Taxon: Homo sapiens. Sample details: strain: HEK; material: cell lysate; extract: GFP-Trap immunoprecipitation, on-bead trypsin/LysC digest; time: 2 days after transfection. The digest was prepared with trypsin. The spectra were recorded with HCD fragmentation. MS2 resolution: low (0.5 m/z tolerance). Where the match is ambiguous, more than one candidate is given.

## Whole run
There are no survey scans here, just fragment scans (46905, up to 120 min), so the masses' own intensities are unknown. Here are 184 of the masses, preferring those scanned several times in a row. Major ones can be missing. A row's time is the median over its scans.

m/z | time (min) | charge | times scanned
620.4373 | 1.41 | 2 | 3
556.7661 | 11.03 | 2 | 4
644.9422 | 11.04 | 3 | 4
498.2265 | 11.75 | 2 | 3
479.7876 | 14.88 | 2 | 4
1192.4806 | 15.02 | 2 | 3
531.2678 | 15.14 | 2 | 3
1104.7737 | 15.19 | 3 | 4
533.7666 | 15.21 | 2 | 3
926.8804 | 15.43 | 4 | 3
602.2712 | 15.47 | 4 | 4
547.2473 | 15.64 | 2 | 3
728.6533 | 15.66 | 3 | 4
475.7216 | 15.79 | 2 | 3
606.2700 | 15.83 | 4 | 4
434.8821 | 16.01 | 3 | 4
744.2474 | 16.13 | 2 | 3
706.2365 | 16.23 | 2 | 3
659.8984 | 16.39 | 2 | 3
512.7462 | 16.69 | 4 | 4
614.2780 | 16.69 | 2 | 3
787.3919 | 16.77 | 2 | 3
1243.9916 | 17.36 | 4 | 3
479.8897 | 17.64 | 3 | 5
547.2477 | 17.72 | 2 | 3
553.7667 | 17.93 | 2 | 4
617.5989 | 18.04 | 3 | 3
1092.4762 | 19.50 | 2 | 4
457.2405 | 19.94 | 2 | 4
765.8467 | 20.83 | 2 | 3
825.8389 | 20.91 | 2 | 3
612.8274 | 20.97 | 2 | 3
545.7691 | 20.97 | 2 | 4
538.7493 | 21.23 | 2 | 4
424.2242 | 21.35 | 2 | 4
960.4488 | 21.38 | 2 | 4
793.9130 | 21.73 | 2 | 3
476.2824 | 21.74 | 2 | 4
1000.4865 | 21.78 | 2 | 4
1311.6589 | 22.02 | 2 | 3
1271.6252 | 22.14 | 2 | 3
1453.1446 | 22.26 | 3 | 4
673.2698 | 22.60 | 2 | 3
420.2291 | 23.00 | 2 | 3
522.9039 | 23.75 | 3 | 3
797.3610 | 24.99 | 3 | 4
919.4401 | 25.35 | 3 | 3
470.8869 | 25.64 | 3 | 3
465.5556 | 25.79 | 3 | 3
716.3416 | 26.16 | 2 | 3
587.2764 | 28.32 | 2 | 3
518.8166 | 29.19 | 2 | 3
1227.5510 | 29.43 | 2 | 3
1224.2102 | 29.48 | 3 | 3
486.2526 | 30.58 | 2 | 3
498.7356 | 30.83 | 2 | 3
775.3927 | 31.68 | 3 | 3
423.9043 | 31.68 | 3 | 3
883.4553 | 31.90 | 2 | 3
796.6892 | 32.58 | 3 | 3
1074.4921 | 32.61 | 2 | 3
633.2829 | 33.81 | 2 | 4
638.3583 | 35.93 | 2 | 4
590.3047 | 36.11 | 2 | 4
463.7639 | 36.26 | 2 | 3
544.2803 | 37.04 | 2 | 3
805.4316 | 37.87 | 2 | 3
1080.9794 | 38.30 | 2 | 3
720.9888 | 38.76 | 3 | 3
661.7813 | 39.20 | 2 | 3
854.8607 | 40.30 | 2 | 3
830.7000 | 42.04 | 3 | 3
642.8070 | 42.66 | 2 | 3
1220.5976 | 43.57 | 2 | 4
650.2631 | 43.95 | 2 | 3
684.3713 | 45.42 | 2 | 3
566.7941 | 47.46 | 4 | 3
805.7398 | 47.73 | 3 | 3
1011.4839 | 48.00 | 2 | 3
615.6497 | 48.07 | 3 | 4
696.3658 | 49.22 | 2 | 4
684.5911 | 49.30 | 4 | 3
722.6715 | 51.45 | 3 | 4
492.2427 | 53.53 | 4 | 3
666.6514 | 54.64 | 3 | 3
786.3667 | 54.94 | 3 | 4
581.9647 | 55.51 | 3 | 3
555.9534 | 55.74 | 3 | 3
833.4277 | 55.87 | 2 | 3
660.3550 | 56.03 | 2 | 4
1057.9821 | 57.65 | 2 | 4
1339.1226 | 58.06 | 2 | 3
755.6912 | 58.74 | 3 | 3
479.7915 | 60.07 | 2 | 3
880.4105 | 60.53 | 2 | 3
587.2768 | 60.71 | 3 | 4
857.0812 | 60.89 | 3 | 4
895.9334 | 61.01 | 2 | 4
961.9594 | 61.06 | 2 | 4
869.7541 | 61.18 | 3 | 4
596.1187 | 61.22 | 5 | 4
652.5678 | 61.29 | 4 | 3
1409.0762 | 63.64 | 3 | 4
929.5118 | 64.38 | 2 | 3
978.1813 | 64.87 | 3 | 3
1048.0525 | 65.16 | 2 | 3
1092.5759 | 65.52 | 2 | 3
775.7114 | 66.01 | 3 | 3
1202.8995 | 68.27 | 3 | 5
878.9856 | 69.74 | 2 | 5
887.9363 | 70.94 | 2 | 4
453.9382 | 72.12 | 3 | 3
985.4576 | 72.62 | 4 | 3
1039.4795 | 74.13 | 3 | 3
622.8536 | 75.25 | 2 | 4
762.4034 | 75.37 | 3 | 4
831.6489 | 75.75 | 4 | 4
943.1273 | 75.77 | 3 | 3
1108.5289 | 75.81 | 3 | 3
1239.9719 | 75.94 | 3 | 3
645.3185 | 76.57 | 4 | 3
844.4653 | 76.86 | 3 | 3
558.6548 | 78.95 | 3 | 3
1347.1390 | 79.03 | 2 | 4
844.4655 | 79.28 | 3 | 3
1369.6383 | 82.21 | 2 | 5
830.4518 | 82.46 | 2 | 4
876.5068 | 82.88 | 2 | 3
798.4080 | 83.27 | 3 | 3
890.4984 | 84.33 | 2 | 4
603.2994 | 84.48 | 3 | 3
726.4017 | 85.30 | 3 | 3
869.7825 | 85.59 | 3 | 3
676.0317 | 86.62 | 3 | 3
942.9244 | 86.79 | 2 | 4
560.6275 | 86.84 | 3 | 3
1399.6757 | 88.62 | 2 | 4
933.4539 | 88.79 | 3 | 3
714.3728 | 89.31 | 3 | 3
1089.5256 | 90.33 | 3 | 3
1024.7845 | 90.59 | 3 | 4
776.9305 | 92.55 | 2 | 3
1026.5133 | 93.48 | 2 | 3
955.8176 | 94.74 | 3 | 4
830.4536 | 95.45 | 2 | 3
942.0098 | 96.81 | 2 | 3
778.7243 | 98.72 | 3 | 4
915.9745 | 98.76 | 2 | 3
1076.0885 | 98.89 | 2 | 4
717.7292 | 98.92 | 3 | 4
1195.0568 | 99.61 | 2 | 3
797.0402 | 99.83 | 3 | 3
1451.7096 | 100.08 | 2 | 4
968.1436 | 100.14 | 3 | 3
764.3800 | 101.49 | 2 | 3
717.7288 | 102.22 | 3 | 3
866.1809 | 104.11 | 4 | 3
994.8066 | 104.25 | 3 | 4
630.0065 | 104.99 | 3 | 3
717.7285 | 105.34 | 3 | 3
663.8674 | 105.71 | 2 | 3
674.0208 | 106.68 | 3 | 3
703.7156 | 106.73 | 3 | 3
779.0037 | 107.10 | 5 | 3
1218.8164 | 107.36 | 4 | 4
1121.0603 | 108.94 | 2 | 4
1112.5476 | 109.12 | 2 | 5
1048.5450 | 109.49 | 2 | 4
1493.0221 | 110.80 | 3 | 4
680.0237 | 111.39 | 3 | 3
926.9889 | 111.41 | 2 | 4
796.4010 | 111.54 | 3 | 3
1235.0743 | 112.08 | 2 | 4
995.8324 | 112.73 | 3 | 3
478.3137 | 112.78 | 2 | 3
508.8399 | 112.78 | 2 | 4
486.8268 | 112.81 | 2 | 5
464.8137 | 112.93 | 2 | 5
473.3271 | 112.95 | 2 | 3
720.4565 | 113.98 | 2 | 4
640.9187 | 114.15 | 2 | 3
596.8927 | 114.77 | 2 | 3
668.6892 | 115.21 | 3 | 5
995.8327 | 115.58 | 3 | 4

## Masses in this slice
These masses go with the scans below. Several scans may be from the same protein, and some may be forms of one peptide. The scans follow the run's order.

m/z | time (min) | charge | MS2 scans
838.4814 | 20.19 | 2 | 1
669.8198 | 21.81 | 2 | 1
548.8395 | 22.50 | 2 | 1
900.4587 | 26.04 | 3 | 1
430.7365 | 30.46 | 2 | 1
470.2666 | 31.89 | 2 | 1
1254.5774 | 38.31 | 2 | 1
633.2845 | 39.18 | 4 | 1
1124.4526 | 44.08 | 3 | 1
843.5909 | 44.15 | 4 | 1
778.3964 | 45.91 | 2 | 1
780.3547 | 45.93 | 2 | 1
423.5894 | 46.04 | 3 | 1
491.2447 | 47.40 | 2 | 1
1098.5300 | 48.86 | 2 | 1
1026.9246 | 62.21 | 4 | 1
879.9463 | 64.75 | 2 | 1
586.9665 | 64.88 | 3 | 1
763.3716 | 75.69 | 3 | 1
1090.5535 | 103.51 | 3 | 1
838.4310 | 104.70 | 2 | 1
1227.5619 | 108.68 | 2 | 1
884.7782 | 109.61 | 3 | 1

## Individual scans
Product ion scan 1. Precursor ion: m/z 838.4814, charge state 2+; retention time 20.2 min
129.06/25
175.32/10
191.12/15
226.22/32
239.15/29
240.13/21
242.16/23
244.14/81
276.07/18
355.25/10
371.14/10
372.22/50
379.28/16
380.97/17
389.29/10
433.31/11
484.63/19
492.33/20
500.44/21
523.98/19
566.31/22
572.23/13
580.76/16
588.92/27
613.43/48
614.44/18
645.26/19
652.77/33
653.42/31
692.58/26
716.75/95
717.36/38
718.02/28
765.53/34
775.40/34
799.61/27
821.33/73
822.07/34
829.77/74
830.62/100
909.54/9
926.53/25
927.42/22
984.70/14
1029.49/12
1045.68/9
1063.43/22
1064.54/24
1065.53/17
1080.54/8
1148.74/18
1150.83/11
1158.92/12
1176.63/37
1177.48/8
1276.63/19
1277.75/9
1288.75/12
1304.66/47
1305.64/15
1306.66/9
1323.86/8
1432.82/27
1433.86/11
Peptide call: QFLFRPHHIQKPK (secure)
Protein: Ubiquitin-like modifier-activating enzyme 6 (UBA6, A0AVT1)
Explained peaks: 244.14 [y2]; 372.22 [y3]; 500.44 [y4]; 613.43 [y5]; 984.70 [y8]; 276.07 [b2]; 389.29 [b3]; 926.53 [b7]; 1063.43 [b8]; 1176.63 [b9]; 588.92 [b9²⁺]; 1304.66 [b10]; 652.77 [b10²⁺]; 1432.82 [b11]; 717.36 [b11²⁺]; 765.53 [b12²⁺]; 129.06 [y1-H2O]; 226.22 [y2-H2O]; 355.25 [y3-NH3]; 371.14 [b3-H2O]; 909.54 [b7-NH3]; 829.77 [precursor-H2O²⁺]; 614.44 [y5 13C]; 1177.48 [b9 13C]; 1305.64 [b10 13C]; 1433.86 [b11 13C]

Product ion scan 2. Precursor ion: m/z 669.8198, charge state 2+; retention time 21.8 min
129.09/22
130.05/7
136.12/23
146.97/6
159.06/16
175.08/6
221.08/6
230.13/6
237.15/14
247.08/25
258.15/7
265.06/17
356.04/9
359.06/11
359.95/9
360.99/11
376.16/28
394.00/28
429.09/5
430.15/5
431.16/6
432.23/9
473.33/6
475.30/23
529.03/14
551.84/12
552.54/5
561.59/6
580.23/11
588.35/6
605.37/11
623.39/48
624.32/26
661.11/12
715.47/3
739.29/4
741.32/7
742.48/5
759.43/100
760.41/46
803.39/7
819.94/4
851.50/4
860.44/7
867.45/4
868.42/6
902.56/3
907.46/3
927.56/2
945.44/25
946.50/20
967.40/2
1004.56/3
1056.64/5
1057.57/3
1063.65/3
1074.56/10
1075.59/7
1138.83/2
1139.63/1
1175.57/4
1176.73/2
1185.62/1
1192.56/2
Peptide call: YTEWPTEREK (secure)
Protein: Rho guanine nucleotide exchange factor 12 (ARHGEF12, Q9NZN5)
Explained peaks: 146.97 [y1]; 432.23 [y3]; 759.43 [y6]; 945.44 [y7]; 473.33 [y7²⁺]; 1074.56 [y8]; 265.06 [b2]; 394.00 [b3]; 580.23 [b4]; 907.46 [b7]; 1192.56 [b9]; 129.09 [y1-H2O]; 258.15 [y2-H2O]; 741.32 [y6-H2O]; 1056.64 [y8-H2O]; 247.08 [b2-H2O]; 376.16 [b3-H2O]; 237.15 [a2]; 661.11 [precursor-H2O²⁺]; 159.06 [imm(W)]; 760.41 [y6 13C]; 1075.59 [y8 13C]

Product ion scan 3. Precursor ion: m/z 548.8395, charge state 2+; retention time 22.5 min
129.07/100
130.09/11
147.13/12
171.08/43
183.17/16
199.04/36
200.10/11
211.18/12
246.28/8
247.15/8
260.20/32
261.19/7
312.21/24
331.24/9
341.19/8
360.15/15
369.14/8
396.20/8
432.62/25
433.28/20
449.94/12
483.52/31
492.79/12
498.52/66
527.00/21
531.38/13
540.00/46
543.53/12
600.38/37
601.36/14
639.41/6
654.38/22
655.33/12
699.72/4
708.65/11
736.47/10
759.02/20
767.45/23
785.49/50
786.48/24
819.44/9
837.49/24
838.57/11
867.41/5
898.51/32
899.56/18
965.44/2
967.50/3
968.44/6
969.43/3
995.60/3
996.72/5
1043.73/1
Peptide call: TPIGKPATAKL (secure)
Protein: Dihydroxyacetone phosphate acyltransferase (GNPAT, O15228)
Explained peaks: 260.20 [y2]; 331.24 [y3]; 600.38 [y6]; 785.49 [y8]; 898.51 [y9]; 449.94 [y9²⁺]; 995.60 [y10]; 498.52 [y10²⁺]; 199.04 [b2]; 312.21 [b3]; 369.14 [b4]; 837.49 [b9]; 965.44 [b10]; 483.52 [b10²⁺]; 767.45 [y8-H2O]; 819.44 [b9-H2O]; 171.08 [a2]; 341.19 [a4]; 540.00 [precursor-H2O²⁺]; 601.36 [y6 13C]; 786.48 [y8 13C]; 838.57 [b9 13C]; 899.56 [y9 13C]

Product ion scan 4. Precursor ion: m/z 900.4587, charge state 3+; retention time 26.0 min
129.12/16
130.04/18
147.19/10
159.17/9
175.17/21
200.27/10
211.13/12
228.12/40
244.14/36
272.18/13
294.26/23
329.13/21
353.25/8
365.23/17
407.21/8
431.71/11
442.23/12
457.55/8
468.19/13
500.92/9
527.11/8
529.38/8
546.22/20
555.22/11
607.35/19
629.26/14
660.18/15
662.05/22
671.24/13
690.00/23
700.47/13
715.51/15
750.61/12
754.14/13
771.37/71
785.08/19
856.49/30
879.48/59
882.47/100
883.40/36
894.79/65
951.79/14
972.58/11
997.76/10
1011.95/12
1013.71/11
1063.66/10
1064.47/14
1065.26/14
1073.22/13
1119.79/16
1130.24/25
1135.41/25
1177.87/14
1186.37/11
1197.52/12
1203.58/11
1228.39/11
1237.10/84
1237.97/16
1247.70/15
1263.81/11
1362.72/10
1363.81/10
Peptide call: VQTLLQDHKHHDKFTNTYQAFK (secure)
Protein: Mitochondrial nicotinamide adenine dinucleotide transporter SLC25A51 (SLC25A51, Q9H1U9)
Explained peaks: 147.19 [y1]; 294.26 [y2]; 365.23 [y3]; 972.58 [y8]; 1119.79 [y9]; 1247.70 [y10]; 1362.72 [y11]; 750.61 [y12²⁺]; 500.92 [y12³⁺]; 951.79 [y15²⁺]; 1073.22 [y17²⁺]; 1186.37 [y19²⁺]; 1237.10 [y20²⁺]; 228.12 [b2]; 329.13 [b3]; 442.23 [b4]; 555.22 [b5]; 468.19 [b8²⁺]; 1063.66 [b9]; 1203.58 [b20²⁺]; 129.12 [y1-H2O]; 130.04 [y1-NH3]; 211.13 [b2-NH3]; 1013.71 [b17-H2O²⁺]; 200.27 [a2]; 527.11 [a5]; 894.79 [precursor-H2O³⁺]; 1363.81 [y11 13C]

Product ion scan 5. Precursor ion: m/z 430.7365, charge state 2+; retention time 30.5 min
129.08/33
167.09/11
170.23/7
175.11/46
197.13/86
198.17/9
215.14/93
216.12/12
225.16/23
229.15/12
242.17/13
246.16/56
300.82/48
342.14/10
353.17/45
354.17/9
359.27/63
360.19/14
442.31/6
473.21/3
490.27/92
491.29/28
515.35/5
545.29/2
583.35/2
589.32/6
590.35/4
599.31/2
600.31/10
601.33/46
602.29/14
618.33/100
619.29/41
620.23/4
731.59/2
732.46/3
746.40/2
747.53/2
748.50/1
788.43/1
Peptide call: EIQMLAR (probable) or QLEMLAR (outside chance)
Different peptides fit this precursor.
Explained peaks (best match): 175.11 [y1]; 246.16 [y2]; 359.27 [y3]; 490.27 [y4]; 618.33 [y5]; 229.15 [y2-NH3]; 342.14 [y3-NH3]; 473.21 [y4-NH3]; 600.31 [y5-H2O]; 601.33 [y5-NH3]; 225.16 [b2-H2O]; 353.17 [b3-H2O]; 215.14 [a2]; 360.19 [y3 13C]; 491.29 [y4 13C]; 602.29 [y5-NH3 13C]; 619.29 [y5 13C]

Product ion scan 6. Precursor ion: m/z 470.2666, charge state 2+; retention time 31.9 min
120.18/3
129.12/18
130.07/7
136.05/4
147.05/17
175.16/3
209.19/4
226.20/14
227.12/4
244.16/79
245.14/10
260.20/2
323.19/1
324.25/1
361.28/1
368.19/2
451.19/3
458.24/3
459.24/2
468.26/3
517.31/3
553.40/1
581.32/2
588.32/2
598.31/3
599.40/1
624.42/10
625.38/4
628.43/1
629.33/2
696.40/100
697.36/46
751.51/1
Peptide call: QPDIKNPK (secure)
Protein: Leucine-rich repeat transmembrane protein FLRT3 (FLRT3, Q9NZU0)
Explained peaks: 147.05 [y1]; 244.16 [y2]; 226.20 [b2]; 696.40 [b6]; 129.12 [y1-H2O]; 468.26 [y4-H2O]; 209.19 [b2-NH3]; 697.36 [b6 13C]

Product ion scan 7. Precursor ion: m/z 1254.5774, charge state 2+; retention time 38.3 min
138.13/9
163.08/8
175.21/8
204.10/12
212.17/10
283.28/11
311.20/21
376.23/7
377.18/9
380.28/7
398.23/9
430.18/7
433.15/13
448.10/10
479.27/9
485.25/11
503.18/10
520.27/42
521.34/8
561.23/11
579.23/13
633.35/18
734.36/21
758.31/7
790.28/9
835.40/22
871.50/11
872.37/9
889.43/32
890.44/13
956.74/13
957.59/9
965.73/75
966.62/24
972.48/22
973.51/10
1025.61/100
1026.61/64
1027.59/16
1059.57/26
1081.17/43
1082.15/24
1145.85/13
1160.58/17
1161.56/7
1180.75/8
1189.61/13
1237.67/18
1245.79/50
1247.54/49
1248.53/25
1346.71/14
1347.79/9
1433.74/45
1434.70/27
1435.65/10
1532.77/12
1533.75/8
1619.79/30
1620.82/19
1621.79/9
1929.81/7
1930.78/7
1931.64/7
Peptide call: MSGECAPNVSVSVSTSHTTISGGGSR (probable)
Protein: Keratin, type II cytoskeletal 1 (KRT1, P04264) (or a close relative), a common contaminant
Explained peaks: 175.21 [y1]; 376.23 [y4]; 433.15 [y5]; 520.27 [y6]; 633.35 [y7]; 734.36 [y8]; 835.40 [y9]; 972.48 [y10]; 1059.57 [y11]; 1160.58 [y12]; 1247.54 [y13]; 1346.71 [y14]; 1433.74 [y15]; 1532.77 [y16]; 1619.79 [y17]; 1929.81 [y20]; 965.73 [y20²⁺]; 1145.85 [y24²⁺]; 579.23 [b6]; 790.28 [b8]; 889.43 [b9]; 503.18 [y6-NH3]; 956.74 [y20-H2O²⁺]; 561.23 [b6-H2O]; 871.50 [b9-H2O]; 377.18 [a4]; 1245.79 [precursor-H2O²⁺]; 521.34 [y6 13C]; 890.44 [b9 13C]; 973.51 [y10 13C]; 1161.56 [y12 13C]; 1248.53 [y13 13C]; 1347.79 [y14 13C]; 1434.70 [y15 13C]; 1533.75 [y16 13C]; 1620.82 [y17 13C]; 1930.78 [y20 13C]

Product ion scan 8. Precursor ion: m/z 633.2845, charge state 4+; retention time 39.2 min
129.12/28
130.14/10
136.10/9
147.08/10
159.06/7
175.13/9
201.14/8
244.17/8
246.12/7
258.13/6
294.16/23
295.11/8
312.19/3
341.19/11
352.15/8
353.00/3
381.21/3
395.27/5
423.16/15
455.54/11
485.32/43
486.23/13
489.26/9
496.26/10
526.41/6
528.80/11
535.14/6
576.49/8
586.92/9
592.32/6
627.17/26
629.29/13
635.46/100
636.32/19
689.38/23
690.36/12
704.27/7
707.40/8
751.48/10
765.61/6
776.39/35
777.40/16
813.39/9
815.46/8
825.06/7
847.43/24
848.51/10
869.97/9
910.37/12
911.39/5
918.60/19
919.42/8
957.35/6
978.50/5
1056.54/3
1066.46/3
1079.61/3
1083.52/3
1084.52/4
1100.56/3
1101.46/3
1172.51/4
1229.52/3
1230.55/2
Peptide call: unassigned

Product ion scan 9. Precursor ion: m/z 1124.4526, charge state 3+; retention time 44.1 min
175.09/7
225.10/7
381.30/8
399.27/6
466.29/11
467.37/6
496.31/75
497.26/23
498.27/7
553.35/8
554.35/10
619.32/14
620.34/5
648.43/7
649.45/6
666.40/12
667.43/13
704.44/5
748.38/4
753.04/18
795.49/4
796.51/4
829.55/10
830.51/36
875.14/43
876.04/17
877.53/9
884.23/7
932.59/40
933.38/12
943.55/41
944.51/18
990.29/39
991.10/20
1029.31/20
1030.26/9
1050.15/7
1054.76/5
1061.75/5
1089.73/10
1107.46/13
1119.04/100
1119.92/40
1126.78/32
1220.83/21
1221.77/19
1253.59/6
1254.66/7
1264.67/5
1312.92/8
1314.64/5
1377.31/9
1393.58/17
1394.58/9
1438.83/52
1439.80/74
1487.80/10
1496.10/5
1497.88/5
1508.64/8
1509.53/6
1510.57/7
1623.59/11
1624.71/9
Peptide call: SHRDPFFGGMTRDEDDDEEEEEEGGSWGR (secure)
Protein: HCLS1-associated protein X-1 (HAX1, O00165)
Explained peaks: 175.09 [y1]; 619.32 [y6]; 748.38 [y7]; 877.53 [y8]; 1264.67 [y11]; 1393.58 [y12]; 1508.64 [y13]; 1623.59 [y14]; 1438.83 [y25²⁺]; 1496.10 [y26²⁺]; 225.10 [b2]; 381.30 [b3]; 496.31 [b4]; 753.04 [b13²⁺]; 875.14 [b15²⁺]; 932.59 [b16²⁺]; 990.29 [b17²⁺]; 1054.76 [b18²⁺]; 1119.04 [b19²⁺]; 1312.92 [b22²⁺]; 1377.31 [b23²⁺]; 497.26 [b4 13C]; 620.34 [y6 13C]; 1394.58 [y12 13C]; 1509.53 [y13 13C]; 1624.71 [y14 13C]

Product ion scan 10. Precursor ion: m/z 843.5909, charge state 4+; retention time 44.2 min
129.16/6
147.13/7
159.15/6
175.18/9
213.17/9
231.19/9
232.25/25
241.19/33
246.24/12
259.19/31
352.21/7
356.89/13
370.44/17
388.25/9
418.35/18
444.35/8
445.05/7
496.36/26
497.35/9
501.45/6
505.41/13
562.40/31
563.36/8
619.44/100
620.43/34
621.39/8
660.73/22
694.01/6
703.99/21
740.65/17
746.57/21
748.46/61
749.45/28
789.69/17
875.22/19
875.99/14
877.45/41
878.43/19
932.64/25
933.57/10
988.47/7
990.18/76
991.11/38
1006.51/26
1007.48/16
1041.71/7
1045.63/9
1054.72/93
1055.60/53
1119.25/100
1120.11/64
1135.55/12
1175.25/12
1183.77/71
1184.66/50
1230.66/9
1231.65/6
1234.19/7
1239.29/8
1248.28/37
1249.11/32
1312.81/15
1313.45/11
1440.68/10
Same neutral mass as scan 9, in a different charge state and at about the same time. Recurring here: scan 9's b17²⁺, b18²⁺, b19²⁺, b22²⁺, y1, y6, y7 and y8.
Peptide call: SHRDPFFGGMTRDEDDDEEEEEEGGSWGR (secure)
Protein: HCLS1-associated protein X-1 (HAX1, O00165)
Explained peaks: 175.18 [y1]; 232.25 [y2]; 418.35 [y3]; 505.41 [y4]; 562.40 [y5]; 619.44 [y6]; 748.46 [y7]; 877.45 [y8]; 1006.51 [y9]; 1135.55 [y10]; 496.36 [b4]; 444.35 [b7²⁺]; 501.45 [b9²⁺]; 875.22 [b15²⁺]; 932.64 [b16²⁺]; 990.18 [b17²⁺]; 660.73 [b17³⁺]; 1054.72 [b18²⁺]; 1119.25 [b19²⁺]; 746.57 [b19³⁺]; 1183.77 [b20²⁺]; 789.69 [b20³⁺]; 1248.28 [b21²⁺]; 1312.81 [b22²⁺]; 988.47 [y9-H2O]; 1234.19 [y22-H2O²⁺]; 1045.63 [b18-H2O²⁺]; 1239.29 [b21-H2O²⁺]; 159.15 [imm(W)]; 497.35 [b4 13C]; 563.36 [y5 13C]; 620.43 [y6 13C]; 749.45 [y7 13C]; 878.43 [y8 13C]; 1007.48 [y9 13C]

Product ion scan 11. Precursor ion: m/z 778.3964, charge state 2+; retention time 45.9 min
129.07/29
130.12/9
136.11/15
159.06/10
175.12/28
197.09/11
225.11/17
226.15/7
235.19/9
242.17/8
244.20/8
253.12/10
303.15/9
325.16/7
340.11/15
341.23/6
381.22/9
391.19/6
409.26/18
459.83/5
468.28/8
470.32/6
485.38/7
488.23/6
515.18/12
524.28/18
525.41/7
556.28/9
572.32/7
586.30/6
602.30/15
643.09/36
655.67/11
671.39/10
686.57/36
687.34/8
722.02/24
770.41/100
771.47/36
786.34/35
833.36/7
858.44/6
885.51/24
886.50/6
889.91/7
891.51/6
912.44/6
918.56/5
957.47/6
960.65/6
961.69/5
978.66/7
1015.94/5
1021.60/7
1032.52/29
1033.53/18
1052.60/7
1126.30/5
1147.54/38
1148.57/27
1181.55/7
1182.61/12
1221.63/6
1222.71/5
Peptide call: IASHDFDPTGLVQR (secure)
Protein: a variant or close relative of Rho guanine nucleotide exchange factor 12 (ARHGEF12, Q9NZN5)
Explained peaks: 175.12 [y1]; 303.15 [y2]; 515.18 [y4]; 572.32 [y5]; 770.41 [y7]; 885.51 [y8]; 1032.52 [y9]; 1147.54 [y10]; 643.09 [y11²⁺]; 686.57 [y12²⁺]; 722.02 [y13²⁺]; 409.26 [b4]; 524.28 [b5]; 671.39 [b6]; 786.34 [b7]; 391.19 [b4-H2O]; 244.20 [a3]; 381.22 [a4]; 525.41 [b5 13C]; 771.47 [y7 13C]; 886.50 [y8 13C]; 1033.53 [y9 13C]; 1148.57 [y10 13C]

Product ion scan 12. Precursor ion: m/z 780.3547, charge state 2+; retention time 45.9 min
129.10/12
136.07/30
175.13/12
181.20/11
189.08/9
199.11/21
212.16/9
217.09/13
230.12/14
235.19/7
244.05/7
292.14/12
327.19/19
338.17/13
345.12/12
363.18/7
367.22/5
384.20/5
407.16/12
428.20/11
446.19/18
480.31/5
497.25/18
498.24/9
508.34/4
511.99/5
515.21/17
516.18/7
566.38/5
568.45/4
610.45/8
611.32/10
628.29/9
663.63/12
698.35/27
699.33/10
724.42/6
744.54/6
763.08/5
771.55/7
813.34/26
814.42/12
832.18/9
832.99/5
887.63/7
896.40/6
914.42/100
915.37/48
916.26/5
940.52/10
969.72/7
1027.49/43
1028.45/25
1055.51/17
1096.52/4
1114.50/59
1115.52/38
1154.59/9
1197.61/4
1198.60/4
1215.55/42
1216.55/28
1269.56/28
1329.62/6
Peptide call: DTQTSITDSCAVYR (probable)
Protein: Signal recognition particle receptor subunit beta (SRPRB, Q9Y5M8)
Explained peaks: 175.13 [y1]; 338.17 [y2]; 508.34 [y4]; 611.32 [y5]; 698.35 [y6]; 813.34 [y7]; 407.16 [y7²⁺]; 914.42 [y8]; 1027.49 [y9]; 1114.50 [y10]; 1215.55 [y11]; 217.09 [b2]; 345.12 [b3]; 446.19 [b4]; 896.40 [y8-H2O]; 1096.52 [y10-H2O]; 1197.61 [y11-H2O]; 199.11 [b2-H2O]; 327.19 [b3-H2O]; 428.20 [b4-H2O]; 515.21 [b5-H2O]; 628.29 [b6-H2O]; 189.08 [a2]; 771.55 [precursor-H2O²⁺]; 136.07 [imm(Y)]; 699.33 [y6 13C]; 814.42 [y7 13C]; 915.37 [y8 13C]; 1028.45 [y9 13C]; 1115.52 [y10 13C]; 1216.55 [y11 13C]

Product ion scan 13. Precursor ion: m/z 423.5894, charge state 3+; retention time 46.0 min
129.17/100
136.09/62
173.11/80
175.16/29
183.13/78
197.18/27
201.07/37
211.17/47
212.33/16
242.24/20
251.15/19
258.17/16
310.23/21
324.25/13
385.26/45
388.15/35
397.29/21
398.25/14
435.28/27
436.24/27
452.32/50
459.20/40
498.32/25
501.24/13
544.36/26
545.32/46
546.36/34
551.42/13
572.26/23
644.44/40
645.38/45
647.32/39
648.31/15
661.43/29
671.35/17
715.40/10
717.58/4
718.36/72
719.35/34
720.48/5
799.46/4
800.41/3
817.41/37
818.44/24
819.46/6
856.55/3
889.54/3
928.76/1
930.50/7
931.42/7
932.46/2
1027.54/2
Peptide call: KLPIVACFHLK (probable)
Protein: Ubiquitin carboxyl-terminal hydrolase 22 (USP22, Q9UPT9) (or a close relative)
Explained peaks: 397.29 [y3]; 544.36 [y4]; 647.32 [y5]; 324.25 [y5²⁺]; 718.36 [y6]; 817.41 [y7]; 930.50 [y8]; 1027.54 [y9]; 242.24 [b2]; 452.32 [b4]; 551.42 [b5]; 129.17 [y1-H2O]; 799.46 [y7-H2O]; 435.28 [b4-NH3]; 648.31 [y5 13C]; 719.35 [y6 13C]; 818.44 [y7 13C]

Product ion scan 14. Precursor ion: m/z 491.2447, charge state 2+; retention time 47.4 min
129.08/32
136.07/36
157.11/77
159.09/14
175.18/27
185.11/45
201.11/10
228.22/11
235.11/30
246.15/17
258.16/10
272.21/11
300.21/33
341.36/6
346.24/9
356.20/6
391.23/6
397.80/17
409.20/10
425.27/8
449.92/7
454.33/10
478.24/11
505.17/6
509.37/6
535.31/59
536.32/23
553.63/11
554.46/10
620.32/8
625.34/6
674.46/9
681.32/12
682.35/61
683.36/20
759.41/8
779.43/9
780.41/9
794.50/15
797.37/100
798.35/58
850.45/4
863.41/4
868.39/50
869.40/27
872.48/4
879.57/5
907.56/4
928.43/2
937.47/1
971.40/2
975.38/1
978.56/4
Peptide call: LADFGSCLR (probable)
Protein: Serine/threonine-protein kinase MRCK gamma (CDC42BPG, Q6DT37)
Explained peaks: 175.18 [y1]; 391.23 [y3]; 478.24 [y4]; 535.31 [y5]; 682.35 [y6]; 797.37 [y7]; 868.39 [y8]; 185.11 [b2]; 300.21 [b3]; 850.45 [y8-H2O]; 157.11 [a2]; 272.21 [a3]; 779.43 [a8 or y7-H2O]; 536.32 [y5 13C]; 683.36 [y6 13C]; 798.35 [y7 13C]; 869.40 [y8 13C]

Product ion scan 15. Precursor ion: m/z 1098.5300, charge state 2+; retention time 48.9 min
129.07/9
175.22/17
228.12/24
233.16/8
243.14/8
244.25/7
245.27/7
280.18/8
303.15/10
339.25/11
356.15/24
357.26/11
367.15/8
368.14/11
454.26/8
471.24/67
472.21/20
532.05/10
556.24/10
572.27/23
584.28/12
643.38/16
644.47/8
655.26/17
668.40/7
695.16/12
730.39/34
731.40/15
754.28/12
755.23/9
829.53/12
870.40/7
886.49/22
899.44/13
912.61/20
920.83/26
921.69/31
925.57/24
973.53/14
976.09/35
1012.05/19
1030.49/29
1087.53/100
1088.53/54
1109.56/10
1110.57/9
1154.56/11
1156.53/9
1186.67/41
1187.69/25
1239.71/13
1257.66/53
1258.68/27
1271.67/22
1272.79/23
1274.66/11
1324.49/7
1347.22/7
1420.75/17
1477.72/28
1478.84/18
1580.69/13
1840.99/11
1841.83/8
Peptide call: LNQPYCGYAVGGSGVSATPAQR (probable)
Protein: NLR family member X1 (NLRX1, Q86UT6)
Explained peaks: 175.22 [y1]; 303.15 [y2]; 471.24 [y4]; 572.27 [y5]; 643.38 [y6]; 730.39 [y7]; 829.53 [y8]; 886.49 [y9]; 973.53 [y10]; 1030.49 [y11]; 1087.53 [y12]; 1186.67 [y13]; 1257.66 [y14]; 1420.75 [y15]; 1477.72 [y16]; 1580.69 [y17]; 1840.99 [y19]; 920.83 [y19²⁺]; 228.12 [b2]; 356.15 [b3]; 1109.56 [b10]; 454.26 [y4-NH3]; 1239.71 [y14-H2O]; 976.09 [y20-H2O²⁺]; 339.25 [b3-NH3]; 472.21 [y4 13C]; 644.47 [y6 13C]; 731.40 [y7 13C]; 1088.53 [y12 13C]; 1187.69 [y13 13C]; 1258.68 [y14 13C]; 1478.84 [y16 13C]; 1841.83 [y19 13C]

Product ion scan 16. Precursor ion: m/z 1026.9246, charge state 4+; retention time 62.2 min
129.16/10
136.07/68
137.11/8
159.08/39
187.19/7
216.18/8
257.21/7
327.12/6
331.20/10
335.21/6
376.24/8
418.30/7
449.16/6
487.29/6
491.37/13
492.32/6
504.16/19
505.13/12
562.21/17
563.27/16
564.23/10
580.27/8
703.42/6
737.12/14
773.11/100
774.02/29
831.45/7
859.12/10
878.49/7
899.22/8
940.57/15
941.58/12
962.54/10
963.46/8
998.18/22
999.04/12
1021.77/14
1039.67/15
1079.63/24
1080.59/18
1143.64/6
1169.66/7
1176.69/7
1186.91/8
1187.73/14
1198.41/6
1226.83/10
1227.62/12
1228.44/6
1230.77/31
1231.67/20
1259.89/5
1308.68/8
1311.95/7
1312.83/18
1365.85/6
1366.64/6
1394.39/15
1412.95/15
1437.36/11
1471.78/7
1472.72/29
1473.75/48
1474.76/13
Peptide call: SGWSSQSDYYASYYSSQYDYGDPGHWDRYHYSAR (probable)
Protein: Protein transport protein Sec16A (SEC16A, O15027)
Explained peaks: 773.11 [y12²⁺]; 859.12 [y14²⁺]; 940.57 [y15²⁺]; 1079.63 [y17²⁺]; 1143.64 [y18²⁺]; 1186.91 [y19²⁺]; 1230.77 [y20²⁺]; 1311.95 [y21²⁺]; 1437.36 [y23²⁺]; 1472.72 [y24²⁺]; 331.20 [b3]; 418.30 [b4]; 487.29 [b5-H2O]; 998.18 [y16²⁺ or b9]; 136.07 [imm(Y)]; 159.08 [imm(W)]

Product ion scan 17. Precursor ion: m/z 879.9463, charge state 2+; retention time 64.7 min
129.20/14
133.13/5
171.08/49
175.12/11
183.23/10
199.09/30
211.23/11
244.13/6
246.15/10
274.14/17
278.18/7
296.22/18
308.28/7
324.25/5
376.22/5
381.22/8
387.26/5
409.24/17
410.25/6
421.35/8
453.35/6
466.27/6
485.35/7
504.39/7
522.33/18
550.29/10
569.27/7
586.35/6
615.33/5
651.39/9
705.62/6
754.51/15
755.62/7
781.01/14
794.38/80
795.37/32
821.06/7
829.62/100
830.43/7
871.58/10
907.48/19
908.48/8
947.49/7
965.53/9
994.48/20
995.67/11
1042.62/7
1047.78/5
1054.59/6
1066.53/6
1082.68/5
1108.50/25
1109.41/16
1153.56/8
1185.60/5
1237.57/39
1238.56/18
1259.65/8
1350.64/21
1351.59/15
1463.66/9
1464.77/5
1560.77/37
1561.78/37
Peptide call: TPPLLENSLPQCYQR (probable)
Protein: Zinc transporter 7 (SLC30A7, Q8NEW0)
Explained peaks: 175.12 [y1]; 466.27 [y3]; 569.27 [y4]; 794.38 [y6]; 907.48 [y7]; 994.48 [y8]; 1108.50 [y9]; 1237.57 [y10]; 1350.64 [y11]; 1463.66 [y12]; 1560.77 [y13]; 781.01 [y13²⁺]; 829.62 [y14²⁺]; 199.09 [b2]; 296.22 [b3]; 409.24 [b4]; 522.33 [b5]; 651.39 [b6]; 965.53 [b9]; 278.18 [b3-H2O]; 504.39 [b5-H2O]; 947.49 [b9-H2O]; 171.08 [a2]; 381.22 [a4]; 410.25 [b4 13C]; 795.37 [y6 13C]; 908.48 [y7 13C]; 995.67 [y8 13C]; 1109.41 [y9 13C]; 1238.56 [y10 13C]; 1351.59 [y11 13C]; 1464.77 [y12 13C]; 1561.78 [y13 13C]

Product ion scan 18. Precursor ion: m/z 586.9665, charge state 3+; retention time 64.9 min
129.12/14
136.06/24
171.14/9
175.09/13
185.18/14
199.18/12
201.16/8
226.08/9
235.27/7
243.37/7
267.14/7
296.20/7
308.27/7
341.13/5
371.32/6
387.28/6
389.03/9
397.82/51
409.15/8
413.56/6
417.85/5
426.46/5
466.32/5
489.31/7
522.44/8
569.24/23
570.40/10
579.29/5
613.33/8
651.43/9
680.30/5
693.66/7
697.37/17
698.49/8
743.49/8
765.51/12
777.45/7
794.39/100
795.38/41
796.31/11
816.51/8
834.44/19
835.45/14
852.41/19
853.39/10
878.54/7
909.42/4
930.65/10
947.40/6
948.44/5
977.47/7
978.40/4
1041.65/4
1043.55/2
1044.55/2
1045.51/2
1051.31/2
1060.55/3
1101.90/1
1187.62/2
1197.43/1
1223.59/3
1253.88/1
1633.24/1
Same neutral mass as scan 17, at another charge and at about the same time. The peaks in common include that scan's b2, b3, b5, b6, y1, y3, y4 and y6.
Peptide call: TPPLLENSLPQCYQR (probable)
Protein: Zinc transporter 7 (SLC30A7, Q8NEW0)
Explained peaks: 175.09 [y1]; 466.32 [y3]; 569.24 [y4]; 697.37 [y5]; 794.39 [y6]; 397.82 [y6²⁺]; 199.18 [b2]; 296.20 [b3]; 522.44 [b5]; 651.43 [b6]; 765.51 [b7]; 852.41 [b8]; 680.30 [y5-NH3]; 777.45 [y6-NH3]; 977.47 [y8-NH3]; 834.44 [b8-H2O]; 417.85 [b8-H2O²⁺]; 171.14 [a2]; 136.06 [imm(Y)]; 570.40 [y4 13C]; 698.49 [y5 13C]; 795.38 [y6 13C]; 853.39 [b8 13C]; 978.40 [y8-NH3 13C]

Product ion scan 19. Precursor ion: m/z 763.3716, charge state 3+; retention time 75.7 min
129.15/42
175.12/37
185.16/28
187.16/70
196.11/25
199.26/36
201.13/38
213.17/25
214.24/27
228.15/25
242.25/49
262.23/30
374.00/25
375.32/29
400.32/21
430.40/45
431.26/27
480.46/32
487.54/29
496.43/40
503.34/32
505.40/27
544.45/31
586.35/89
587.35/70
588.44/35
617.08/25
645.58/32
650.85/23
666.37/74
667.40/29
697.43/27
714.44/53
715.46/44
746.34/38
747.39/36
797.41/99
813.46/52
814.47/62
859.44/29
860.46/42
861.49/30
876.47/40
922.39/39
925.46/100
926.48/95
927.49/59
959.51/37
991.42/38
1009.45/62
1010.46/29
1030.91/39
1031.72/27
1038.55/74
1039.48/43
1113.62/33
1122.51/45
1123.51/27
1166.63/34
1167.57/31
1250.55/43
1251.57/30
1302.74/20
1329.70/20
Peptide call: QYRPDMMSLQIQMYQLSR (secure)
Protein: TBC1 domain family member 4 (TBC1D4, O60343)
Explained peaks: 175.12 [y1]; 262.23 [y2]; 375.32 [y3]; 503.34 [y4]; 666.37 [y5]; 797.41 [y6]; 925.46 [y7]; 1038.55 [y8]; 1166.63 [y9]; 922.39 [b7]; 1009.45 [b8]; 505.40 [b8²⁺]; 1122.51 [b9]; 1250.55 [b10]; 746.34 [b12²⁺]; 991.42 [b8-H2O]; 667.40 [y5 13C]; 1010.46 [b8 13C]; 1039.48 [y8 13C]; 1123.51 [b9 13C]; 1251.57 [b10 13C]

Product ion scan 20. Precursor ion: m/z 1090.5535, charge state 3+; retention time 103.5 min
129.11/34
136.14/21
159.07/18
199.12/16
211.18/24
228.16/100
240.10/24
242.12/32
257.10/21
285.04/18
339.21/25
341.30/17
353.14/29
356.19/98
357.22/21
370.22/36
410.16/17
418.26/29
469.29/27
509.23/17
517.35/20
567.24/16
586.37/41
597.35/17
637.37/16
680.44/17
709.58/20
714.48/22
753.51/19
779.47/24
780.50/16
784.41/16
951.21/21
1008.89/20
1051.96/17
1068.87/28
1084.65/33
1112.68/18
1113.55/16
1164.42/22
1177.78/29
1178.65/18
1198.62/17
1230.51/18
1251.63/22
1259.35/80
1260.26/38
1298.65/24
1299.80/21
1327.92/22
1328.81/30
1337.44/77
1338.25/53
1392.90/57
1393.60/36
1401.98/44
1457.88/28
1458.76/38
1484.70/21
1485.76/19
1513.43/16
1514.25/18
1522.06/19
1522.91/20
Peptide call: VQQLQGVYSLQEQHFWTLCSDVYVGTLK (probable)
Protein: Zinc transporter 7 (SLC30A7, Q8NEW0)
Explained peaks: 418.26 [y4]; 517.35 [y5]; 680.44 [y6]; 779.47 [y7]; 1298.65 [y12]; 1177.78 [y20²⁺]; 1259.35 [y21²⁺]; 1337.44 [y23²⁺]; 1457.88 [y25²⁺]; 1522.06 [y26²⁺]; 228.16 [b2]; 356.19 [b3]; 469.29 [b4]; 597.35 [b5]; 753.51 [b7]; 129.11 [y1-H2O]; 242.12 [y2-H2O]; 211.18 [b2-NH3]; 339.21 [b3-NH3]; 637.37 [b6-NH3]; 1484.70 [y13 or b13-NH3]; 136.14 [imm(Y)]; 159.07 [imm(W)]; 357.22 [b3 13C]; 780.50 [y7 13C]; 1299.80 [y12 13C]

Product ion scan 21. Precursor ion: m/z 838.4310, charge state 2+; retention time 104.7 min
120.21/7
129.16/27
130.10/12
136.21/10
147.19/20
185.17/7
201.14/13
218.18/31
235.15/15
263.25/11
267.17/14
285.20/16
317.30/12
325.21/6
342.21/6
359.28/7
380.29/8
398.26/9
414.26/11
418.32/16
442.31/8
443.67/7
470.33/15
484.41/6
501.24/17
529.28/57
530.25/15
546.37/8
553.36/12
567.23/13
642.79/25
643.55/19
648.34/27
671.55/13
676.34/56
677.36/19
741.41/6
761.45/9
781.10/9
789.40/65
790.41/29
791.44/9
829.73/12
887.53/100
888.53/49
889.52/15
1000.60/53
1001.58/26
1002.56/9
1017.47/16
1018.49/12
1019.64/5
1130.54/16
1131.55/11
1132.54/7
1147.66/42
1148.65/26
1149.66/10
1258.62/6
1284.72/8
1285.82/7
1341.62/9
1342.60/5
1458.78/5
Peptide call: FYAM[+15.9949]FAAAENKVAVK (uncertain)
Protein: ATP-binding cassette sub-family C member 5 (ABCC5, O15440), if the peptide is right
Explained peaks: 147.19 [y1]; 317.30 [y3]; 1000.60 [y10]; 1147.66 [y11]; 529.28 [b4]; 676.34 [b5]; 1132.54 [b10]; 129.16 [y1-H2O]; 398.26 [y4-H2O]; 1341.62 [b12-H2O]; 501.24 [a4]; 648.34 [a5]; 829.73 [precursor-H2O²⁺]; 136.21 [imm(Y)]; 530.25 [b4 13C]; 677.36 [b5 13C]; 1001.58 [y10 13C]; 1148.65 [y11 13C]

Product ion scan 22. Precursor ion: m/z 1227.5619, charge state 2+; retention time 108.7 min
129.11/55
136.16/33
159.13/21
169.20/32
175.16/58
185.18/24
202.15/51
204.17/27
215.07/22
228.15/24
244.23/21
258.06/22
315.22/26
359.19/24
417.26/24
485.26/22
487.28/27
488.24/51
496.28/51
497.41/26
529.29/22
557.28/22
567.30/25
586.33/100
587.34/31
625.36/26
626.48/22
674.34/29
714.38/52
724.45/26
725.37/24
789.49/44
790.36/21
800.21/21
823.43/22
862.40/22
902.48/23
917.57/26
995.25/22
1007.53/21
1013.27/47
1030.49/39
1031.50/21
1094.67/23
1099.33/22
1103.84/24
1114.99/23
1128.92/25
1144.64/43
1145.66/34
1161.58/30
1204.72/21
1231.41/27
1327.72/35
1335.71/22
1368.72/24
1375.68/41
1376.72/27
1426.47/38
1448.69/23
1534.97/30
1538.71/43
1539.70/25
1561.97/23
Peptide call: SNLDPFNQYTEDQIWDALER (secure)
Protein: ATP-binding cassette sub-family C member 5 (ABCC5, O15440)
Explained peaks: 175.16 [y1]; 417.26 [y3]; 488.24 [y4]; 789.49 [y6]; 902.48 [y7]; 1030.49 [y8]; 1375.68 [y11]; 1538.71 [y12]; 1013.27 [y16²⁺]; 202.15 [b2]; 315.22 [b3]; 674.34 [b6]; 586.33 [y5-NH3]; 185.18 [b2-NH3]; 136.16 [imm(Y)]; 159.13 [imm(W)]; 587.34 [y5-NH3 13C]; 790.36 [y6 13C]; 1031.50 [y8 13C]; 1376.72 [y11 13C]; 1539.70 [y12 13C]

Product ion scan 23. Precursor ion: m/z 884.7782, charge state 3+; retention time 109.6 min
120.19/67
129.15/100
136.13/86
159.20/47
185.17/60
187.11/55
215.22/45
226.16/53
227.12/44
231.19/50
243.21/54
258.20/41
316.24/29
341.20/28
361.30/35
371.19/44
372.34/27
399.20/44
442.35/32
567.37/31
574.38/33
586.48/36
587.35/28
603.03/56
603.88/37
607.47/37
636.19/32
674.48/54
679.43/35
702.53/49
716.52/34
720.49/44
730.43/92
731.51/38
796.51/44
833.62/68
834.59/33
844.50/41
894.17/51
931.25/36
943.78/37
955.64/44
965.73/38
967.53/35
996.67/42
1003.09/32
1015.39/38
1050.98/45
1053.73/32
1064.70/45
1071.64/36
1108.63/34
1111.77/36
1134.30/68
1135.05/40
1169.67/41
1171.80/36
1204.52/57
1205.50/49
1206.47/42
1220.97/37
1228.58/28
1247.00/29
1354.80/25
Peptide call: no confident match

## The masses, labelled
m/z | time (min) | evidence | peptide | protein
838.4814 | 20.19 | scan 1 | QFLFRPHHIQKPK | UBA6
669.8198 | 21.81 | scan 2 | YTEWPTEREK | ARHGEF12
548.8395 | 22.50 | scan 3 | TPIGKPATAKL | GNPAT
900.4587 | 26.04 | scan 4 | VQTLLQDHKHHDKFTNTYQAFK | SLC25A51
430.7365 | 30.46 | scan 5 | EIQMLAR | -
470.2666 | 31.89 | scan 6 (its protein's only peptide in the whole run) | QPDIKNPK | FLRT3 (rests on one peptide)
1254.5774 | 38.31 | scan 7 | MSGECAPNVSVSVSTSHTTISGGGSR | KRT1 (or a close relative), a contaminant
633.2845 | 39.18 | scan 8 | unlabelled | -
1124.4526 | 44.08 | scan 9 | SHRDPFFGGMTRDEDDDEEEEEEGGSWGR | HAX1
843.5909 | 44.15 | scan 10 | SHRDPFFGGMTRDEDDDEEEEEEGGSWGR | HAX1
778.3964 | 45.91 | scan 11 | IASHDFDPTGLVQR | a variant or close relative of ARHGEF12
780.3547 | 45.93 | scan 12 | DTQTSITDSCAVYR | SRPRB
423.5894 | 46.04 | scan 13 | KLPIVACFHLK | USP22 (or a close relative)
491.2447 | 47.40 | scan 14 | LADFGSCLR | CDC42BPG
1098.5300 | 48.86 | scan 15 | LNQPYCGYAVGGSGVSATPAQR | NLRX1
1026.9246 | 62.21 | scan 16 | SGWSSQSDYYASYYSSQYDYGDPGHWDRYHYSAR | SEC16A
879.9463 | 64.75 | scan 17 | TPPLLENSLPQCYQR | SLC30A7
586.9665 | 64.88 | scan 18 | TPPLLENSLPQCYQR | SLC30A7
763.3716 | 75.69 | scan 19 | QYRPDMMSLQIQMYQLSR | TBC1D4
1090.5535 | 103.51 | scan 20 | VQQLQGVYSLQEQHFWTLCSDVYVGTLK | SLC30A7
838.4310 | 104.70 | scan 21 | FYAM[+15.9949]FAAAENKVAVK (uncertain) | ABCC5, if the peptide is right
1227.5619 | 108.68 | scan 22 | SNLDPFNQYTEDQIWDALER | ABCC5
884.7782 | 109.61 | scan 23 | unlabelled | -

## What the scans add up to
- Scans 2 and 11: 2 peptides of Rho guanine nucleotide exchange factor 12 (ARHGEF12, Q9NZN5) or of its close relatives.
- Scans 17, 18 and 20: 2 peptides of Zinc transporter 7 (SLC30A7, Q8NEW0). These scans cover residues 297-339 of its 376 residues.